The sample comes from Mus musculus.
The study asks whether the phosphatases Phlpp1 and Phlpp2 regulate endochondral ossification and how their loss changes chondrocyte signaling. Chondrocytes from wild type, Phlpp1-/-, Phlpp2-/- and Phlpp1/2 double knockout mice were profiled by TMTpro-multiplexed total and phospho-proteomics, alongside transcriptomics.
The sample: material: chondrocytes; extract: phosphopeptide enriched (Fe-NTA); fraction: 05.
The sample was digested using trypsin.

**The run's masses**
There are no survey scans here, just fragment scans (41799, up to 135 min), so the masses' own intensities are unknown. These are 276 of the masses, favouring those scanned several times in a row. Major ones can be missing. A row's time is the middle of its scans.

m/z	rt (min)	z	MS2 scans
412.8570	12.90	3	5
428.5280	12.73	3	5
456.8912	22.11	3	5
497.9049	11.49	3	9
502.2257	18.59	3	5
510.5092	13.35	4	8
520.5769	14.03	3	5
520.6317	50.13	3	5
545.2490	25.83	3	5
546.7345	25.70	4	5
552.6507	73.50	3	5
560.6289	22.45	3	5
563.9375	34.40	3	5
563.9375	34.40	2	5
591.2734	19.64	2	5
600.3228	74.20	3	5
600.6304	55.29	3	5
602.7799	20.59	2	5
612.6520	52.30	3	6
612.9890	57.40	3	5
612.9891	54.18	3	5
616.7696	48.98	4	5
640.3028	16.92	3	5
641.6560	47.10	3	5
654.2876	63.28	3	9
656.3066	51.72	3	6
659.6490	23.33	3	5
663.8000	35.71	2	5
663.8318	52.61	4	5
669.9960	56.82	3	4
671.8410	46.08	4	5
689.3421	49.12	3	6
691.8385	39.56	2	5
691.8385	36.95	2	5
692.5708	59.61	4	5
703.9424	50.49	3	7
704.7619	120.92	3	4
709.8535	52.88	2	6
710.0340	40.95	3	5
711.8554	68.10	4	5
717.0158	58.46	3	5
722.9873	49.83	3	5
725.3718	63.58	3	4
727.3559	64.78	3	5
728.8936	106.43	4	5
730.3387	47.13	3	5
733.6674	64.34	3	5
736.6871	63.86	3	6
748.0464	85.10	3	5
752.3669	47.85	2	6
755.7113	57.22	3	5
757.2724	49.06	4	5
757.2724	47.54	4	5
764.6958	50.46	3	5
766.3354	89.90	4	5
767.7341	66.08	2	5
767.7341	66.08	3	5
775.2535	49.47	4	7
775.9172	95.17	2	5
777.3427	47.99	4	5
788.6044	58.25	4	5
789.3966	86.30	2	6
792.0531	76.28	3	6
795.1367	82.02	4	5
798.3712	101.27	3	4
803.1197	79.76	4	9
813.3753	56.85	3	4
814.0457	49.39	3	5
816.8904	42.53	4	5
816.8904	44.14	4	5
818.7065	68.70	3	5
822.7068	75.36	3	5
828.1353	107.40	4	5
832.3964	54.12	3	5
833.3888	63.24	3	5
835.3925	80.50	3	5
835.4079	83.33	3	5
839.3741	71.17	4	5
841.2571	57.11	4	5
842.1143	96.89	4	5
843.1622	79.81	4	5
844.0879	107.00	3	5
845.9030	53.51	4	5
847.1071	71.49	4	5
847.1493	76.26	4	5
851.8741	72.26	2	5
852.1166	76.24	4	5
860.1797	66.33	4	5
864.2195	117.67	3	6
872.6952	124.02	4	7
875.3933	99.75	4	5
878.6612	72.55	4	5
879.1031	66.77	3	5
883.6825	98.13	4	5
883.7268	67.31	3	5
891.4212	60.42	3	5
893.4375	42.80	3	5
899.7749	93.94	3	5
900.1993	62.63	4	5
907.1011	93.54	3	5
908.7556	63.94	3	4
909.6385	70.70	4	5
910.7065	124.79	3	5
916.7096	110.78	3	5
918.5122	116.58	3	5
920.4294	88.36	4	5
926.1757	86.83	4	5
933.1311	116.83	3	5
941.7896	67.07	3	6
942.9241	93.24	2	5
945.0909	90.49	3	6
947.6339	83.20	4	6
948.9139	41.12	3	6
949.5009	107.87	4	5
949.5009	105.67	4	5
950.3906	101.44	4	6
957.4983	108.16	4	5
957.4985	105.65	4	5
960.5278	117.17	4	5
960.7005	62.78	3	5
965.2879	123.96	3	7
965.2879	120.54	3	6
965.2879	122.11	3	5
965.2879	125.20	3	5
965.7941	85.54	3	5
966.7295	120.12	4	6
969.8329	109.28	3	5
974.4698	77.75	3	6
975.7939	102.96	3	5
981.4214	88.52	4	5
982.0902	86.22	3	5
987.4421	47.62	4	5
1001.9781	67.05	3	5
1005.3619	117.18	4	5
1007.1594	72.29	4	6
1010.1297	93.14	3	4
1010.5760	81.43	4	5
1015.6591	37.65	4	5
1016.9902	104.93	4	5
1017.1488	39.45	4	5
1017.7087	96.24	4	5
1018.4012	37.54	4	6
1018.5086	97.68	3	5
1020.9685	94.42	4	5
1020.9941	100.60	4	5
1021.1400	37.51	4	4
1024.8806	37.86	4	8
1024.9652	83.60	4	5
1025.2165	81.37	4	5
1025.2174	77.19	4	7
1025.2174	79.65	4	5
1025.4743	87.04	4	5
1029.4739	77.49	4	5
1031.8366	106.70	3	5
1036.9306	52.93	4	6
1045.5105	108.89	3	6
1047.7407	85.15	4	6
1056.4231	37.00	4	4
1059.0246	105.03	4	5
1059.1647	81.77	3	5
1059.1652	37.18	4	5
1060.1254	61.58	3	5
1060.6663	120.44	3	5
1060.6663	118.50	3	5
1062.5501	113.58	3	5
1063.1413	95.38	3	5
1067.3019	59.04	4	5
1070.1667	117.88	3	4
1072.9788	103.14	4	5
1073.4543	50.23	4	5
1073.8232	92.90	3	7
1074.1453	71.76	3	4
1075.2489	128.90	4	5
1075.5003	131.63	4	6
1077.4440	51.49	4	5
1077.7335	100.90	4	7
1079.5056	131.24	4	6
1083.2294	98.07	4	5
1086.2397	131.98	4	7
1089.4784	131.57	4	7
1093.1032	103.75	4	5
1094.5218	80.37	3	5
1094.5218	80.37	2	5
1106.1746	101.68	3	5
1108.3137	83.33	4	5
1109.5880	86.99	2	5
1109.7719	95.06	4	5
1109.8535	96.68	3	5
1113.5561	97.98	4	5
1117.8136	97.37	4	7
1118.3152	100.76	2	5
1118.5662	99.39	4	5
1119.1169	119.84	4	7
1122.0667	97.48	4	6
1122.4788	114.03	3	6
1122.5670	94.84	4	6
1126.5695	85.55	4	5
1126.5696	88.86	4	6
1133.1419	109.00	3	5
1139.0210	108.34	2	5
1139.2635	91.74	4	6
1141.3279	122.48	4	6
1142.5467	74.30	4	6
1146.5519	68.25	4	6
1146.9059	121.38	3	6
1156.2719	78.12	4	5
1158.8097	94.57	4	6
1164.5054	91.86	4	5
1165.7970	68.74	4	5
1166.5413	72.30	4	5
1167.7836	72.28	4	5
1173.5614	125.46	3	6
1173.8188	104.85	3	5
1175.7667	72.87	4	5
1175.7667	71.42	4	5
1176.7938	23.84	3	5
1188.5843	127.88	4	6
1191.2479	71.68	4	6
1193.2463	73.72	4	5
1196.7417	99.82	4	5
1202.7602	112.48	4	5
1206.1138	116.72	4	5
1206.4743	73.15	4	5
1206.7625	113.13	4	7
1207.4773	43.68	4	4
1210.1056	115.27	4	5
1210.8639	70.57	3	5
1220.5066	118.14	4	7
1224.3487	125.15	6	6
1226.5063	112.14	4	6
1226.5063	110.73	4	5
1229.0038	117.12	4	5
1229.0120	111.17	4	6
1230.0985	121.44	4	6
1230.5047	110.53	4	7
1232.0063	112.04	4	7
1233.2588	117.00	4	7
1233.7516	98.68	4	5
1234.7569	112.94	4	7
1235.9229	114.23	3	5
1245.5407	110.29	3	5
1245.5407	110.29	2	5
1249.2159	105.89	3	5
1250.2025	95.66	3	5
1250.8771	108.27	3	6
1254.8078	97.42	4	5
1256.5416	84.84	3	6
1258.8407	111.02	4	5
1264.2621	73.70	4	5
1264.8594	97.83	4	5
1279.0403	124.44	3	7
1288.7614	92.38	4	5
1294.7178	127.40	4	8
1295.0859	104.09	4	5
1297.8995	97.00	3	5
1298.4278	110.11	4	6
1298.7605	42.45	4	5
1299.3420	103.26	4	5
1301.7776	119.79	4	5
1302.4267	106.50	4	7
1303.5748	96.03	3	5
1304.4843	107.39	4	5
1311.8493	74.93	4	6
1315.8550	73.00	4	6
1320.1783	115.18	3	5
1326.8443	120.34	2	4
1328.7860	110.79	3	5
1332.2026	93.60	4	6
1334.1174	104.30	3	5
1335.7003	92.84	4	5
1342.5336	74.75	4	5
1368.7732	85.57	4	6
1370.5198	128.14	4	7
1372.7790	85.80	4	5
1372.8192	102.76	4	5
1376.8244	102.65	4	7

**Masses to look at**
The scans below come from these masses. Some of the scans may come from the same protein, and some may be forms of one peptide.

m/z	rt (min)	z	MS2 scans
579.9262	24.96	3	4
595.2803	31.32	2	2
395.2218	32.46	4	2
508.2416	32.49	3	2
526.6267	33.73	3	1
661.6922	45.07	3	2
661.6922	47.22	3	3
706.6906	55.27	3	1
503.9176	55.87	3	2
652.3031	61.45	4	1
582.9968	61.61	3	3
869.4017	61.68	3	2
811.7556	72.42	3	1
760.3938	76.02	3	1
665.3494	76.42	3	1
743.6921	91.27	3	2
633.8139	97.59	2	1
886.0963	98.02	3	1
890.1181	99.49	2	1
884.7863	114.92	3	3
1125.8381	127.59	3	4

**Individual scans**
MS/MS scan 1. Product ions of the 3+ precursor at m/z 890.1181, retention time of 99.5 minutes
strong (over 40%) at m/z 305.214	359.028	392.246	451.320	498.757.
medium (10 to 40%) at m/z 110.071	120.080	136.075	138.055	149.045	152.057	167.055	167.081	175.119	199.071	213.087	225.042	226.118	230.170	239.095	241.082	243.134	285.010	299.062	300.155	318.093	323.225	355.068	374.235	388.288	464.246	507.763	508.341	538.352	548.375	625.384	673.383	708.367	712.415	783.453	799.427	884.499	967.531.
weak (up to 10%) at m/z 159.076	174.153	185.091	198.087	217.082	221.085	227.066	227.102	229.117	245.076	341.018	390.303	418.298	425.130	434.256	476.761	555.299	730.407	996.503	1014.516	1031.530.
Rank 1: (tmtpro)-SPPSGS(ph)QSLLEGIM(ox)TASSSK(tmtpro) (95%)
Source protein: 182 kDa tankyrase-1-binding protein (Tnks1bp1, P58871)
Ion assignments: int LEG = 300.155, tag ion = 305.214, b1 = 392.246, y1 = 451.320, y7-NH3 2+ = 507.763, y2 = 538.352, y3 = 625.384, b4 = 673.383, y4 = 712.415, b5 = 730.407, y5 = 783.453, b6-H3PO4 = 799.427, y6 = 884.499, y7-CH4SO = 967.531, b8-H3PO4 = 1014.516, y7 = 1031.530

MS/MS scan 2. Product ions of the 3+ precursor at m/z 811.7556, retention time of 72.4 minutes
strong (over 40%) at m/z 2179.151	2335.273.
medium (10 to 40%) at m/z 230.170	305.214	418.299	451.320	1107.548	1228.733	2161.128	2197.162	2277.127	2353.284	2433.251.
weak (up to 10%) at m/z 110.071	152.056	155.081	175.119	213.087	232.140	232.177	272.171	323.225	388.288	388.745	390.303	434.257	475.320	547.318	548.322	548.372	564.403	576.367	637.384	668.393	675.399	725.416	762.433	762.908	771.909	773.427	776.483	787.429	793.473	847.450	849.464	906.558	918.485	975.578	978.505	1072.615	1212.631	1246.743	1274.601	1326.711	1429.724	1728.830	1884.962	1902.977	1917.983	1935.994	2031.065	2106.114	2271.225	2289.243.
Rank 1: (tmtpro)-LGTGESEEPRS(ph)LGVGEK(tmtpro) (99%)
Source protein: 182 kDa tankyrase-1-binding protein (Tnks1bp1, P58871)
Ion assignments: tag ion = 305.214, a1 = 390.303, b1 = 418.299, y1 = 451.320, b2 = 475.320, a3 = 548.372, b3 = 576.367, y3 = 637.384, b5 = 762.433, b12-H3PO4 2+ = 771.909, y12-H3PO4 2+ = 787.429, y5 = 793.473, b6 = 849.464, y6 = 906.558, y7-H3PO4 = 975.578, b7 = 978.505, b8 = 1107.548, y8-NH3 = 1212.631, y9-H3PO4 = 1228.733, y9 = 1326.711, b11-H3PO4 = 1429.724, b16-H3PO4 = 1884.962, y16-H3PO4 = 1917.983, prec = 2433.251

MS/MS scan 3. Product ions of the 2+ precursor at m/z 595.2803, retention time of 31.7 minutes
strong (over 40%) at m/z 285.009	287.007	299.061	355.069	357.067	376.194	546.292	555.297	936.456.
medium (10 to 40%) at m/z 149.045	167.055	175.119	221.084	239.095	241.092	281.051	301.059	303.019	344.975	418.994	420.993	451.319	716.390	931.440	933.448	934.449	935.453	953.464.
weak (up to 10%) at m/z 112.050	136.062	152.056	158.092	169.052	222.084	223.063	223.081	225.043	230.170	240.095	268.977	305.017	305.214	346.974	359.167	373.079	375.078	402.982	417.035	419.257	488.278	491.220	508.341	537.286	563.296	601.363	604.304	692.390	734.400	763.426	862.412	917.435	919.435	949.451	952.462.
Rank 1: (tmtpro)-NS(ph)LDGGSR (99%)
Source protein: Kinesin-like protein KIF1C (Kif1c, O35071)
Ion assignments: y1-NH3 = 158.092, y1 = 175.119, tag ion = 305.214, y4-NH3 = 359.167, y4 = 376.194, b1 = 419.257, b2-H3PO4 = 488.278, y5 = 491.220, prec-H3PO4 2+ = 546.292, b3-H3PO4 = 601.363, y6 = 604.304, b4-H3PO4 = 716.390

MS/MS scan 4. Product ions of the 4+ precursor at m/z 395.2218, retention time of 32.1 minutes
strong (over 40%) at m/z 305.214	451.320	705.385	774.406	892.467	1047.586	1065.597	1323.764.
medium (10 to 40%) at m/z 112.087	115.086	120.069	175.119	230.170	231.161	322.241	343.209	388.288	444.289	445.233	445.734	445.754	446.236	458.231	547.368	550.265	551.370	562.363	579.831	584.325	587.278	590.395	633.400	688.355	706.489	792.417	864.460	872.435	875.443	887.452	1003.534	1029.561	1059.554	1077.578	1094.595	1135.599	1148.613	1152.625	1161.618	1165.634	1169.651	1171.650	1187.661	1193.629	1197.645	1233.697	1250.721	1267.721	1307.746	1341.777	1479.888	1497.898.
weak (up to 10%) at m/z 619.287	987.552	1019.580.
Rank 1: (tmtpro)-REDS(ph)VRK(tmtpro) (98%)
Source protein: Intersectin-1 (Itsn1, Q9Z0R4) (or a close relative)
Ion assignments: immonium R-NH3 = 112.087, b1 2+ = 231.161, tag ion = 305.214, y1 = 451.320, a2 = 562.363, y2-NH3 = 590.395, b3-NH3 = 688.355, b3 = 705.385, y3 = 706.489, b4-H3PO4 = 774.406, y6-H3PO4 = 1019.580, b6-H3PO4 = 1029.561

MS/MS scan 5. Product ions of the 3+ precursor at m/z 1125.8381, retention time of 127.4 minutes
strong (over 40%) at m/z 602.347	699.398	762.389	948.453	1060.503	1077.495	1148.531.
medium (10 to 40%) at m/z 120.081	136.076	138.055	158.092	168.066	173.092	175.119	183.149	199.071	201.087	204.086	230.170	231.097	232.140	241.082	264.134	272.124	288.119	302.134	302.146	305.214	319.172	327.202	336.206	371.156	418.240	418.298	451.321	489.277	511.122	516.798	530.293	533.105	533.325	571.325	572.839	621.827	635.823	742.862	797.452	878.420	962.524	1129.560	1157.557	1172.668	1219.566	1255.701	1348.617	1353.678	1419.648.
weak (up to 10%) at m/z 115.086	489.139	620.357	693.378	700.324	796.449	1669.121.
Rank 1: (tmtpro)-LDS(ph)PPPS(ph)PITEASEAAEAAEADSWAVSGR (98%)
Source protein: 182 kDa tankyrase-1-binding protein (Tnks1bp1, P58871)
Ion assignments: y1-NH3 = 158.092, int EA-CO = 173.092, y1 = 175.119, int EA = 201.087, int TE = 231.097, y2 = 232.140, int EAA = 272.124, int EAS = 288.119, int TEA = 302.134, y3-NH3 = 302.146, tag ion = 305.214, y3 = 319.172, y4 = 418.240, b1 = 418.298, y5 = 489.277, b2 = 533.325, b3-H3PO4 = 602.347, b4-H3PO4 = 699.398, b3 = 700.324, y7 = 762.389, b5-H3PO4 = 796.449, y9 = 948.453, b7-H3PO4 = 1060.503, y10 = 1077.495, y11 = 1148.531, b8-H3PO4 = 1157.557, y12 = 1219.566, y13 = 1348.617, y14 = 1419.648

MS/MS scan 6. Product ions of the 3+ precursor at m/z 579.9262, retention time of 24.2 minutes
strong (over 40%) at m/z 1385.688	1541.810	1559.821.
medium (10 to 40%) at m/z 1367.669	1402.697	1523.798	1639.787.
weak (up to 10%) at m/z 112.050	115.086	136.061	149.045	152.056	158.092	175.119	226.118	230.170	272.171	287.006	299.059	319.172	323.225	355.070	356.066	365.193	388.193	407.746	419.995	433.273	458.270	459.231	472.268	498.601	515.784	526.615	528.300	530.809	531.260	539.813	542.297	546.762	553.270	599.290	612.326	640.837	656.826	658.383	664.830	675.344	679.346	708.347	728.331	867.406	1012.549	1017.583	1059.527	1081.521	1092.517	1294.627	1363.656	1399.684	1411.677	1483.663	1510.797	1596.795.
Rank 1: (tmtpro)-GAPQRES(ph)AAS(ph)GSR (85%) / (tmtpro)-GAPQRES(ph)AASGS(ph)R (5%)
Source protein: 182 kDa tankyrase-1-binding protein (Tnks1bp1, P58871)
Ion assignments under the best match: y1-NH3 = 158.092, y1 = 175.119, y3 = 319.172, y4-H3PO4 = 388.193, b5 2+ = 407.746, b2 = 433.273, y5-H3PO4 = 459.231, b6 2+ = 472.268, b8-H3PO4 2+ = 542.297, b7-H2O 2+ = 546.762, b4 = 658.383, b7-H3PO4 = 1012.549, b7-H2O = 1092.517

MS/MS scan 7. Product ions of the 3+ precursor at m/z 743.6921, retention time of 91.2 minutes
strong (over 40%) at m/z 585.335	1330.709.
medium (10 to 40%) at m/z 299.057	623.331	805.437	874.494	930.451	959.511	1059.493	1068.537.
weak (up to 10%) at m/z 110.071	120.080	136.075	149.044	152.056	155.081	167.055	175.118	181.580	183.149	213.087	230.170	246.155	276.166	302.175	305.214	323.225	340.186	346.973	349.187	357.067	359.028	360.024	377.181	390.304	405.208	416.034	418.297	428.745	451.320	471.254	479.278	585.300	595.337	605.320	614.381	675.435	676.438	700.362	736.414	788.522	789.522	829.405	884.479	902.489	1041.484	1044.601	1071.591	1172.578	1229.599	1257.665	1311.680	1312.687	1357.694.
Rank 1: (tmtpro)-SSGSLS(ph)PGLETEDPLEAR (99%)
Source protein: 182 kDa tankyrase-1-binding protein (Tnks1bp1, P58871)
Ion assignments: y1 = 175.118, y2 = 246.155, tag ion = 305.214, int PLE = 340.186, y4-NH3 = 471.254, b2 = 479.278, y5 = 585.335, a4 = 595.337, b4-H2O = 605.320, b4 = 623.331, y6 = 700.362, b5 = 736.414, b6-H3PO4 = 805.437, y7 = 829.405, b7-H3PO4 = 902.489, y8 = 930.451, b8-H3PO4 = 959.511, y9-H2O = 1041.484, y9 = 1059.493, y10 = 1172.578, y11 = 1229.599

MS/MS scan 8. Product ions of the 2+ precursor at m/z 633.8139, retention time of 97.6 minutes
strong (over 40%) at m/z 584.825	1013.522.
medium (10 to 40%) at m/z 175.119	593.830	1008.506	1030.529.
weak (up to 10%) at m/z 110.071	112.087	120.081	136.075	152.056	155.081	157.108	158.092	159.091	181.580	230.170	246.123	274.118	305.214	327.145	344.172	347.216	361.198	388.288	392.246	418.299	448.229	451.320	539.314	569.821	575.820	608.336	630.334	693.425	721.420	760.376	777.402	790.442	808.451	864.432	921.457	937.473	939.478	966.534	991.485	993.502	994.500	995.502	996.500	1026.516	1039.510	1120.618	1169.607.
Rank 1: (tmtpro)-SFS(ph)LSWR (98%)
Source protein: Ral GTPase-activating protein subunit alpha-2 (Ralgapa2, A3KGS3)
Ion assignments: immonium R-NH3 = 112.087, immonium F = 120.081, y1-H2O = 157.108, y1-NH3 = 158.092, immonium W = 159.091, y1 = 175.119, tag ion = 305.214, y2-NH3 = 344.172, y2 = 361.198, b1 = 392.246, y3 = 448.229, b2 = 539.314, prec-H3PO4 2+ = 584.825, b3-H3PO4 = 608.336, y5-H3PO4 = 630.334, b4-H3PO4 = 721.420, y6-H3PO4 = 777.402, b5-H3PO4 = 808.451

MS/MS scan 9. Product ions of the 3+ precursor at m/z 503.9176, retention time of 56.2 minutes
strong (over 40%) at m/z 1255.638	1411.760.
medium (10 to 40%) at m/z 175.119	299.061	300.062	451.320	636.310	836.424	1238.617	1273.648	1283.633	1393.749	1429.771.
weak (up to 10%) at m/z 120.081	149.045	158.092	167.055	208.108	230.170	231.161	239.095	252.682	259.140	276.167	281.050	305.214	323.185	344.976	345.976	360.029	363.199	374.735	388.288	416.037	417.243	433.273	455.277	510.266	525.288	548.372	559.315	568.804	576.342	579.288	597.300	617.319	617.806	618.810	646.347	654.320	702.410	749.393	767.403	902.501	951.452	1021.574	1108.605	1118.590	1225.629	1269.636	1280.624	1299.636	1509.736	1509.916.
Rank 1: (tmtpro)-RDS(ph)LGSFSTR (85%) / (tmtpro)-RDSLGS(ph)FSTR (15%)
Source protein: 182 kDa tankyrase-1-binding protein (Tnks1bp1, P58871)
Ion assignments under the best match: immonium F = 120.081, y1-NH3 = 158.092, y1 = 175.119, b1 2+ = 231.161, y2-NH3 = 259.140, y2 = 276.167, tag ion = 305.214, b3-H3PO4 2+ = 323.185, y3 = 363.199, y4 = 510.266, b7-H3PO4 2+ = 525.288, b2-NH3 = 559.315, b8-H3PO4 2+ = 568.804, b2 = 576.342, y5-H2O = 579.288, y5 = 597.300, y6-H2O = 636.310, y6 = 654.320, y7-H2O = 749.393, y7 = 767.403, y8-H3PO4 = 836.424, b6-H3PO4 = 902.501, y9-H3PO4 = 951.452, prec = 1509.736

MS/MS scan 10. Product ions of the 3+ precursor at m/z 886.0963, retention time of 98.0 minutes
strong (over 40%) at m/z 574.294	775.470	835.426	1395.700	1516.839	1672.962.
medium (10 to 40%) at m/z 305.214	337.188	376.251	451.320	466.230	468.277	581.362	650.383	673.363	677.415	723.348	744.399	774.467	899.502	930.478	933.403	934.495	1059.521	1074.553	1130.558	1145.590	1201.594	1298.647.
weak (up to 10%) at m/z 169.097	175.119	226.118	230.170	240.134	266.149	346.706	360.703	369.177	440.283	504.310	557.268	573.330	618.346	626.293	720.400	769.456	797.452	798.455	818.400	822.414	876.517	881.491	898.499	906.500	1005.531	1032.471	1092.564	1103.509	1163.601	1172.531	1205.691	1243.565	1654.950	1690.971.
Rank 1: (tmtpro)-AQS(ph)FDVASAPPAAEWAVPQSSR (99%)
Source protein: Intersectin-1 (Itsn1, Q9Z0R4)
Ion assignments: int AP = 169.097, y1 = 175.119, int PQ = 226.118, int PAA = 240.134, int APP = 266.149, tag ion = 305.214, y6 2+ = 337.188, int PAAE = 369.177, b1 = 376.251, int PPAAE = 466.230, b2 = 504.310, y5-NH3 = 557.268, b3-H3PO4 = 573.330, y5 = 574.294, int PAAEWA = 626.293, y6 = 673.363, b4-H3PO4 = 720.400, y7 = 744.399, b5-H3PO4 = 835.426, y8 = 930.478, b5 = 933.403, b6-H3PO4 = 934.495, b7-H3PO4 = 1005.531, b6 = 1032.471, y9 = 1059.521, b8-H3PO4 = 1092.564, b7 = 1103.509, y10 = 1130.558, b9-H3PO4 = 1163.601, b8-H2O = 1172.531, y11 = 1201.594, b9-H2O = 1243.565, y12 = 1298.647, y13 = 1395.700

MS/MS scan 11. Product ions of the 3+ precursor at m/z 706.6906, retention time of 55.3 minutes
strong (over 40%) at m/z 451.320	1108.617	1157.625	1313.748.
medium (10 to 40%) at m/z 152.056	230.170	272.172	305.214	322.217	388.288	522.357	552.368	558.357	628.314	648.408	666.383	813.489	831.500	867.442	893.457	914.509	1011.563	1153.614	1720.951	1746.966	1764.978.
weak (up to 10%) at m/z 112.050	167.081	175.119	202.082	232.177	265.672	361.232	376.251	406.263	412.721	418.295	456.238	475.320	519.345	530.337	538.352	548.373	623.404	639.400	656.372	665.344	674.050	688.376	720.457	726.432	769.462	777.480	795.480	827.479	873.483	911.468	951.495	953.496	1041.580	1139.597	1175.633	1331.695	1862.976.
Rank 1: (tmtpro)-RS(ph)IT(ph)SPPSTSSTK(tmtpro) picked at isotope +1 (75%) / (tmtpro)-RS(ph)ITS(ph)PPSTSSTK(tmtpro) picked at isotope +1 (25%)
Source protein: Nuclear factor 1 X-type (Nfix, P70257)
Ion assignments under the best match: b2-H3PO4 2+ = 265.672, tag ion = 305.214, b3-H3PO4 2+ = 322.217, b4-H3PO4 2+ = 412.721, y1 = 451.320, b5-H3PO4 2+ = 456.238, b2-H3PO4 = 530.337, y2 = 552.368, b2 = 628.314, y3 = 639.400, y4 = 726.432, y5 = 827.479, b5-H3PO4 = 911.468, y6 = 914.509, y7 = 1011.563, y8 = 1108.617

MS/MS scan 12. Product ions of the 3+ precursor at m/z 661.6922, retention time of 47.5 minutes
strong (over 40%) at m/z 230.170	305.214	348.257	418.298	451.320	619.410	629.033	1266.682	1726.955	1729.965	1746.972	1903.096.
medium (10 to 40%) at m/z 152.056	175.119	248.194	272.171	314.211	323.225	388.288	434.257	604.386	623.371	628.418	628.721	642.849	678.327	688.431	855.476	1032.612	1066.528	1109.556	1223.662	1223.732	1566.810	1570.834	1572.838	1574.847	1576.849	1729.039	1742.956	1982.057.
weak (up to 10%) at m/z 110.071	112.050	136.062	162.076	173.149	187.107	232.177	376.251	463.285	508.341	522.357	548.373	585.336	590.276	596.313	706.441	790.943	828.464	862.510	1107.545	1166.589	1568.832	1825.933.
Rank 1: (tmtpro)-EEDS(ph)K(tmtpro)SPAK(tmtpro) (65%) / (tmtpro)-EEDSK(tmtpro)S(ph)PAK(tmtpro) (30%)
Source protein: 182 kDa tankyrase-1-binding protein (Tnks1bp1, P58871)
Ion assignments under the best match: tag ion = 305.214, b1 = 434.257, y1 = 451.320, y2 = 522.357, y6-H3PO4 2+ = 604.386, y3 = 619.410, prec-H3PO4 3+ = 629.033, b3 = 678.327, y4-H2O = 688.431, y4 = 706.441, b6-H3PO4 = 1266.682

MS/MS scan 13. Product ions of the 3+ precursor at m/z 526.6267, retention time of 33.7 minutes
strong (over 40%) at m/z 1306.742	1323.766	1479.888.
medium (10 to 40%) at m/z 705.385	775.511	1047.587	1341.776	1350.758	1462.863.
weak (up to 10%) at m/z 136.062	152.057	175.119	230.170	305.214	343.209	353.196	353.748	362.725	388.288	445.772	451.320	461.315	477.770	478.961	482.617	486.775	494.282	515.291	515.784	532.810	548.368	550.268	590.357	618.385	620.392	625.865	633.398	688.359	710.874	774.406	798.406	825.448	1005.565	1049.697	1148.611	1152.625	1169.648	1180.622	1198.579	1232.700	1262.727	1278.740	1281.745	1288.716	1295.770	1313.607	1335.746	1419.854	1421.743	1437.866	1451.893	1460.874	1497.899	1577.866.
Rank 1: (tmtpro)-REDS(ph)VRK(tmtpro) (90%)
Source protein: Intersectin-1 (Itsn1, Q9Z0R4) (or a close relative)
Ion assignments: tag ion = 305.214, b3 2+ = 353.196, y3 2+ = 353.748, y5-H3PO4 2+ = 445.772, y1 = 451.320, b1 = 461.315, b6-H3PO4 2+ = 515.291, b2 = 590.357, b3-NH3 = 688.359, b3 = 705.385, b4-H3PO4 = 774.406, y4-H3PO4 = 775.511, prec = 1577.866

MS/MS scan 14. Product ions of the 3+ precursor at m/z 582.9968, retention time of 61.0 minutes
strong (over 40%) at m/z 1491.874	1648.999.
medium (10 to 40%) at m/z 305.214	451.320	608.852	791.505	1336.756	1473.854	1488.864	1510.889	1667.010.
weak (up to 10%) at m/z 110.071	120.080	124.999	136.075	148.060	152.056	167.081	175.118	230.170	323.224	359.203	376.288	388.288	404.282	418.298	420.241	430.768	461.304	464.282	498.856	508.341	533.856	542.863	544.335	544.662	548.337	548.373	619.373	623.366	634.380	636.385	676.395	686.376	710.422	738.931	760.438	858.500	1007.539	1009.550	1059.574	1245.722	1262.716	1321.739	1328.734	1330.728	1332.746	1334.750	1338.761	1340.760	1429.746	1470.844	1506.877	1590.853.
Rank 1: (tmtpro)-VSGAGLS(ph)PSRK(tmtpro) (90%)
Source protein: 182 kDa tankyrase-1-binding protein (Tnks1bp1, P58871)
Ion assignments: tag ion = 305.214, a1 = 376.288, b1 = 404.282, y5-H3PO4 2+ = 430.768, y1 = 451.320, b3 = 548.337, b4 = 619.373, y10-H3PO4 2+ = 623.366, b5 = 676.395, y4 = 791.505, b7-H3PO4 = 858.500, y10-H3PO4 = 1245.722

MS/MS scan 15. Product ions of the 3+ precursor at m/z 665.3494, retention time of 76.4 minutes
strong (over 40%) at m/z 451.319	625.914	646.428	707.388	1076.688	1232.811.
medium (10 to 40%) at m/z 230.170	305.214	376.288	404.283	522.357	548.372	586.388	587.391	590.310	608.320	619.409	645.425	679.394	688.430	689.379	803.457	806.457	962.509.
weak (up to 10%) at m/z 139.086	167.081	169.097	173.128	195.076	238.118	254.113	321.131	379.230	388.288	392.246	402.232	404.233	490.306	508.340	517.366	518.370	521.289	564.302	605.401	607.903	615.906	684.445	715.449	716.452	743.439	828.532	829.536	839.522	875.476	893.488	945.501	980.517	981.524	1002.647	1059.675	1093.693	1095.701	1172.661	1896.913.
Rank 1: (tmtpro)-SESVVSSLDS(ph)PAK(tmtpro) (99%)
Source protein: Citron Rho-interacting kinase (Cit, P49025)
Ion assignments: tag ion = 305.214, b1 = 392.246, y5-H3PO4 2+ = 402.232, y1 = 451.319, b2 = 521.289, y2 = 522.357, b3-H2O = 590.310, b3 = 608.320, y3 = 619.409, a4 = 679.394, y4-H3PO4 = 688.430, b4-H2O = 689.379, b4 = 707.388, y5-H3PO4 = 803.457, b5 = 806.457, b6-H2O = 875.476, b6 = 893.488, b7-H2O = 962.509, b7 = 980.517, b7 isotope = 981.524

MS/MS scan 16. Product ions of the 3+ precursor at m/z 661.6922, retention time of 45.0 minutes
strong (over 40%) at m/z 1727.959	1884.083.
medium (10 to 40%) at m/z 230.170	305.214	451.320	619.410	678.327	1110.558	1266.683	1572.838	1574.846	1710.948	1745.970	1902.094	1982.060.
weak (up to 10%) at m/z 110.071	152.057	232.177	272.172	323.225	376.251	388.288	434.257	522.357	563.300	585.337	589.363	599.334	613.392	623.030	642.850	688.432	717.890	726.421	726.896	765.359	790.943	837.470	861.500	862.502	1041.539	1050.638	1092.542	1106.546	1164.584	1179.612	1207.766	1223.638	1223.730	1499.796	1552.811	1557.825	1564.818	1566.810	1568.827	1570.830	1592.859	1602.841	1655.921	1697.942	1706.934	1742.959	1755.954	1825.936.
Rank 1: (tmtpro)-EEDSK(tmtpro)S(ph)PAK(tmtpro) (99%)
Source protein: 182 kDa tankyrase-1-binding protein (Tnks1bp1, P58871)
Ion assignments: tag ion = 305.214, b1 = 434.257, y1 = 451.320, y2 = 522.357, b2 = 563.300, b5 2+ = 599.334, y3 = 619.410, b3 = 678.327, y4-H3PO4 = 688.432, b8-H3PO4 2+ = 717.890, y8-H3PO4 2+ = 726.421, b4 = 765.359, y6-H3PO4 = 1207.766, b6-H3PO4 = 1266.683

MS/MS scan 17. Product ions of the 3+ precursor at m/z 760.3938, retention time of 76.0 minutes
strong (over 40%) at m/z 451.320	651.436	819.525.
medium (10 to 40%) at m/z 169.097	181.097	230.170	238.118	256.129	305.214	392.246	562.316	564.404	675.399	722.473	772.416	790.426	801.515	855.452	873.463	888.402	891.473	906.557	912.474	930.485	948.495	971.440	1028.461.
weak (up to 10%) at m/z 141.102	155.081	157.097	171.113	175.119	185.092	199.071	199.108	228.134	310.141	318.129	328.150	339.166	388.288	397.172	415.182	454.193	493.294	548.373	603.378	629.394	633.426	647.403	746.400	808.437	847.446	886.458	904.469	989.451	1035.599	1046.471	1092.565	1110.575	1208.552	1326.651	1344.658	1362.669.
Rank 1: (tmtpro)-STS(ph)IDTGPTESPASLK(tmtpro) (98%)
Source protein: Intersectin-1 (Itsn1, Q9Z0R4)
Ion assignments: int PA-CO = 141.102, int GP = 155.081, int SP-CO = 157.097, int PA = 169.097, int PT-CO = 171.113, int PT-H2O = 181.097, int SP = 185.092, int PT = 199.108, int TGP-H2O = 238.118, int TGP = 256.129, tag ion = 305.214, int PTE-H2O = 310.141, int TES = 318.129, int PTE = 328.150, b1 = 392.246, int PTES = 415.182, y1 = 451.320, b2 = 493.294, b3-H3PO4 = 562.316, y2 = 564.404, y3-H2O = 633.426, y3 = 651.436, b4-H3PO4 = 675.399, y4 = 722.473, b5-H3PO4 = 790.426, y5-H2O = 801.515, y5 = 819.525, b5 = 888.402, b6-H3PO4 = 891.473, y6 = 906.557, b7-H3PO4 = 948.495, b6-H2O = 971.440, b6 = 989.451, b7-H2O = 1028.461, y7 = 1035.599, b7 = 1046.471, b11-H3PO4 = 1362.669

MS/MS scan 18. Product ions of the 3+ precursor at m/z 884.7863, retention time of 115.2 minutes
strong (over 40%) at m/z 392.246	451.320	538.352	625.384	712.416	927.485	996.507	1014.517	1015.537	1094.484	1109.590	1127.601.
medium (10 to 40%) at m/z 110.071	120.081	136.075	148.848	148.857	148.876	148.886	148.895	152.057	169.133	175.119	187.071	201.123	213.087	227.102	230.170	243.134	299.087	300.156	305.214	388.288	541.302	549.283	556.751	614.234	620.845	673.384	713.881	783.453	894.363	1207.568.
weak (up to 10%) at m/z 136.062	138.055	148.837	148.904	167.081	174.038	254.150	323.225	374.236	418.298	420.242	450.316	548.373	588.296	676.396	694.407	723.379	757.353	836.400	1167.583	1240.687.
Compared with scan 1, this peptide measures about 16.00 Da lighter. Recurring here: that scan's b1, b4, y1, y2, y3, y4 and y5. Shifted by that mass: scan 1's y7 to 1015.537.
Rank 1: (tmtpro)-SPPSGS(ph)QSLLEGIMTASSSK(tmtpro) (95%)
Source protein: 182 kDa tankyrase-1-binding protein (Tnks1bp1, P58871)
Ion assignments: int EG = 187.071, int SL = 201.123, int LE = 243.134, int LEG = 300.156, tag ion = 305.214, b1 = 392.246, y1 = 451.320, y2 = 538.352, y3 = 625.384, b4 = 673.384, y4-H2O = 694.407, y4 = 712.416, y5 = 783.453, b7-H3PO4 = 927.485, b8-H3PO4 = 1014.517, y7 = 1015.537, b8-H2O = 1094.484, b9-H3PO4 = 1127.601, b9-H2O = 1207.568, b10-H3PO4 = 1240.687

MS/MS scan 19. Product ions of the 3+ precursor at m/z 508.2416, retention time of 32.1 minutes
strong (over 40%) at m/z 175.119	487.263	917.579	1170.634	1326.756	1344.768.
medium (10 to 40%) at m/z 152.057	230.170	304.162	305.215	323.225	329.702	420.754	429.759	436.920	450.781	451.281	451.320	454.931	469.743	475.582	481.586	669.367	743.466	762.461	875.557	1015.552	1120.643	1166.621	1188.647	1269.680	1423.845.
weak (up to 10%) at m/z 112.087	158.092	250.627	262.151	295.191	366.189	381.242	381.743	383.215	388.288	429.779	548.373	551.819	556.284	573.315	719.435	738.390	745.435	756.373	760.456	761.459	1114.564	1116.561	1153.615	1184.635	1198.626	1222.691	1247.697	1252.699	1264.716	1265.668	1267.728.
Rank 1: (tmtpro)-QRS(ph)LS(ph)PQSR (99%)
Source protein: BCLAF1 and THRAP3 family member 3 (Bclaf3, A2AG58)
Ion assignments: immonium R-NH3 = 112.087, y1-NH3 = 158.092, y1 = 175.119, y2 = 262.151, b2 2+ = 295.191, tag ion = 305.215, b3-H3PO4 2+ = 329.702, b5-H3PO4 2+ = 469.743, prec-H3PO4 3+ = 475.582, y4 = 487.263, y5-H3PO4 = 556.284, y6-H3PO4 = 669.367, b3 = 756.373

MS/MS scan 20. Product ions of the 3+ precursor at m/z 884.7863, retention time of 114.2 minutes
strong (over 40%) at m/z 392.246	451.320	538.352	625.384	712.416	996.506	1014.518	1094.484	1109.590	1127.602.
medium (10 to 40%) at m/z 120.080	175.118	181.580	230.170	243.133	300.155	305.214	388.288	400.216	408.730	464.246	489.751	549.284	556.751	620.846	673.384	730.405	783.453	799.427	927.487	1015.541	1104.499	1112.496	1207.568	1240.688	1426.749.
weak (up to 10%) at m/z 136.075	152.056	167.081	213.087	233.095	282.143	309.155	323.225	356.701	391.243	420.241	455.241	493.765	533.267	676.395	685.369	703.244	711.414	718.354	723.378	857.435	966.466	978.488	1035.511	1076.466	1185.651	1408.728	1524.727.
The same precursor as scan 18. Recurring here: scan 18's b1, b4, y1, y2, y3, y4, y5 and y7.
Rank 1: (tmtpro)-SPPSGS(ph)QSLLEGIMTASSSK(tmtpro) (98%)
Source protein: 182 kDa tankyrase-1-binding protein (Tnks1bp1, P58871)
Ion assignments: int MT = 233.095, int LE = 243.133, int PPS = 282.143, int LEG = 300.155, tag ion = 305.214, b1 = 392.246, y1 = 451.320, y2 = 538.352, y3 = 625.384, b4 = 673.384, y4 = 712.416, b5 = 730.405, y5 = 783.453, b6-H3PO4 = 799.427, b7-H3PO4 = 927.487, b8-H3PO4 = 1014.518, y7 = 1015.541, b8-H2O = 1094.484, b8 = 1112.496, b9-H3PO4 = 1127.602, y9 = 1185.651, b9-H2O = 1207.568, b10-H3PO4 = 1240.688, b12-H3PO4 = 1426.749, b12 = 1524.727

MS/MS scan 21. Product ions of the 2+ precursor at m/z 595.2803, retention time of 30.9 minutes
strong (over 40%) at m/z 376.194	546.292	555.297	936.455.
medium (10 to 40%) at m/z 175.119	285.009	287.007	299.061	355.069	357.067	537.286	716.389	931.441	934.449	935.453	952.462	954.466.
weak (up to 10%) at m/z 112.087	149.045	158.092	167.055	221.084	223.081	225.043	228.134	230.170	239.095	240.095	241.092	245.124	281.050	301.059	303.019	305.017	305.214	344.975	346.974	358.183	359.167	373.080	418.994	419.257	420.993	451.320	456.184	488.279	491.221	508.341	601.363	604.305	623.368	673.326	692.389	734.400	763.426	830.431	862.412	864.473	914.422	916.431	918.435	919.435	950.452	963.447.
The same precursor as scan 3. The peaks in common include scan 3's b1, y1, y4, y5 and y6.
Rank 1: (tmtpro)-NS(ph)LDGGSR (99%)
Source protein: Kinesin-like protein KIF1C (Kif1c, O35071)
Ion assignments: immonium R-NH3 = 112.087, y1-NH3 = 158.092, y1 = 175.119, y2-NH3 = 245.124, tag ion = 305.214, y4-H2O = 358.183, y4-NH3 = 359.167, y4 = 376.194, b1 = 419.257, b2-H3PO4 = 488.279, y5 = 491.221, prec-H3PO4 2+ = 546.292, b3-H3PO4 = 601.363, y6 = 604.305, y7-H3PO4 = 673.326, b4-H3PO4 = 716.389, b6-H3PO4 = 830.431

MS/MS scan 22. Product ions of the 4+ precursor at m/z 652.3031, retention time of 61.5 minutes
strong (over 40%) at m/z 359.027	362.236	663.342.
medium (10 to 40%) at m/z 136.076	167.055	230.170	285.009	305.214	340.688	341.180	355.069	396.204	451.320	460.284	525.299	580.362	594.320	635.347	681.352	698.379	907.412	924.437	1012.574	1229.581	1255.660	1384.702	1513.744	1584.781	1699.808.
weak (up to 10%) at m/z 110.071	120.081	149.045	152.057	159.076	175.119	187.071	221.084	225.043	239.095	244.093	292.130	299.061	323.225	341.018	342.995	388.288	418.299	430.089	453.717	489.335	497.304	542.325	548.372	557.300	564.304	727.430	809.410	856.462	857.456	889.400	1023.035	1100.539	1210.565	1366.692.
Rank 1: (tmtpro)-GYS(ph)SQDAEEQDREFEK(tmtpro) (70%) / (tmtpro)-GYSS(ph)QDAEEQDREFEK(tmtpro) (30%)
Source protein: 182 kDa tankyrase-1-binding protein (Tnks1bp1, P58871)
Ion assignments under the best match: immonium F = 120.081, immonium Y = 136.076, int DA-CO = 159.076, int DA = 187.071, int QD = 244.093, tag ion = 305.214, b1 = 362.236, y1 = 451.320, a2 = 497.304, b2 = 525.299, y6 2+ = 564.304, y2 = 580.362, b3-H3PO4 = 594.320, b4-H3PO4 = 681.352, y3 = 727.430, b5-H3PO4 = 809.410, b6-H3PO4 = 924.437, y5 = 1012.574, y7 = 1255.660, y8-H2O = 1366.692, y8 = 1384.702, y9 = 1513.744, y10 = 1584.781, y11 = 1699.808

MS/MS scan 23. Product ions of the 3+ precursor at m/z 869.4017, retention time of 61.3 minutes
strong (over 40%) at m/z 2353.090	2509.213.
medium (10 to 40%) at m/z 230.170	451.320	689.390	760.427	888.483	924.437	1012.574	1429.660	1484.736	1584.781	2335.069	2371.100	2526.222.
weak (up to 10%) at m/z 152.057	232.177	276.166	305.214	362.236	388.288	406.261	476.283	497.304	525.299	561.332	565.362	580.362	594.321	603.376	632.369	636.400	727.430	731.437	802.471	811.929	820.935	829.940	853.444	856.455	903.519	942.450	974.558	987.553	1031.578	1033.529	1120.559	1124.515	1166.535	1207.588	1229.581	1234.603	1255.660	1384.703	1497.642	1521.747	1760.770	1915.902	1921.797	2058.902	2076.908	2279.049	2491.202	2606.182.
Rank 1: (tmtpro)-GYS(ph)SQDAEEQDREFEK(tmtpro) (85%) / (tmtpro)-GYSS(ph)QDAEEQDREFEK(tmtpro) (15%)
Source protein: 182 kDa tankyrase-1-binding protein (Tnks1bp1, P58871)
Ion assignments under the best match: tag ion = 305.214, b1 = 362.236, y1 = 451.320, a2 = 497.304, b2 = 525.299, y2 = 580.362, b3-H3PO4 = 594.321, y3 = 727.430, b6-H3PO4 = 924.437, y5 = 1012.574, b8-H3PO4 = 1124.515, y7 = 1255.660, y8 = 1384.703, y10 = 1584.781, prec = 2606.182

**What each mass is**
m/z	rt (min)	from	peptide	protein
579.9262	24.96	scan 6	(tmtpro)-GAPQRES(ph)AAS(ph)GSR (site uncertain)	Tnks1bp1
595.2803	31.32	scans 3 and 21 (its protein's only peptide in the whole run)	(tmtpro)-NS(ph)LDGGSR	Kif1c (rests on one peptide)
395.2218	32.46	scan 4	(tmtpro)-REDS(ph)VRK(tmtpro)	Itsn1 (or a close relative)
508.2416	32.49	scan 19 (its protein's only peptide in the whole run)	(tmtpro)-QRS(ph)LS(ph)PQSR	Bclaf3 (rests on one peptide)
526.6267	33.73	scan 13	(tmtpro)-REDS(ph)VRK(tmtpro)	Itsn1 (or a close relative)
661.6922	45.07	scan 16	(tmtpro)-EEDSK(tmtpro)S(ph)PAK(tmtpro)	Tnks1bp1
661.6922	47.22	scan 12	(tmtpro)-EEDS(ph)K(tmtpro)SPAK(tmtpro) (site uncertain)	Tnks1bp1
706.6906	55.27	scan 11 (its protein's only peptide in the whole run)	(tmtpro)-RS(ph)IT(ph)SPPSTSSTK(tmtpro) picked at isotope +1 (site uncertain)	Nfix (rests on one peptide)
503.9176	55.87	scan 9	(tmtpro)-RDS(ph)LGSFSTR (site uncertain)	Tnks1bp1
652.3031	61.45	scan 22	(tmtpro)-GYS(ph)SQDAEEQDREFEK(tmtpro) (site uncertain)	Tnks1bp1
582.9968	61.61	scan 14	(tmtpro)-VSGAGLS(ph)PSRK(tmtpro)	Tnks1bp1
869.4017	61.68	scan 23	(tmtpro)-GYS(ph)SQDAEEQDREFEK(tmtpro) (site uncertain)	Tnks1bp1
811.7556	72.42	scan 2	(tmtpro)-LGTGESEEPRS(ph)LGVGEK(tmtpro)	Tnks1bp1
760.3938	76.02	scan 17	(tmtpro)-STS(ph)IDTGPTESPASLK(tmtpro)	Itsn1
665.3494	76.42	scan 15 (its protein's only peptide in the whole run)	(tmtpro)-SESVVSSLDS(ph)PAK(tmtpro)	Cit (rests on one peptide)
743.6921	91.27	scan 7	(tmtpro)-SSGSLS(ph)PGLETEDPLEAR	Tnks1bp1
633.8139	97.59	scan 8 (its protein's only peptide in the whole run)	(tmtpro)-SFS(ph)LSWR	Ralgapa2 (rests on one peptide)
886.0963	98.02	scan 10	(tmtpro)-AQS(ph)FDVASAPPAAEWAVPQSSR	Itsn1
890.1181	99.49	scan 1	(tmtpro)-SPPSGS(ph)QSLLEGIM(ox)TASSSK(tmtpro)	Tnks1bp1
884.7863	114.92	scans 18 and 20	(tmtpro)-SPPSGS(ph)QSLLEGIMTASSSK(tmtpro)	Tnks1bp1
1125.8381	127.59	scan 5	(tmtpro)-LDS(ph)PPPS(ph)PITEASEAAEAAEADSWAVSGR	Tnks1bp1

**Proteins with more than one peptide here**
- Scans 1, 2, 5, 6, 7, 9, 12, 14, 16, 18, 20, 22 and 23: 9 peptides of 182 kDa tankyrase-1-binding protein (Tnks1bp1, P58871). These scans cover residues 209-217, 494-522, 864-873, 909-924, 1125-1135, 1202-1218, 1370-1387 and 1437-1469 of its 1720 residues.
- Scans 4, 10, 13 and 17: 3 peptides of Intersectin-1 (Itsn1, Q9Z0R4). These scans cover residues 201-222, 682-688 and 969-984 of its 1714 residues. 1 of the peptides could also come from a close relative.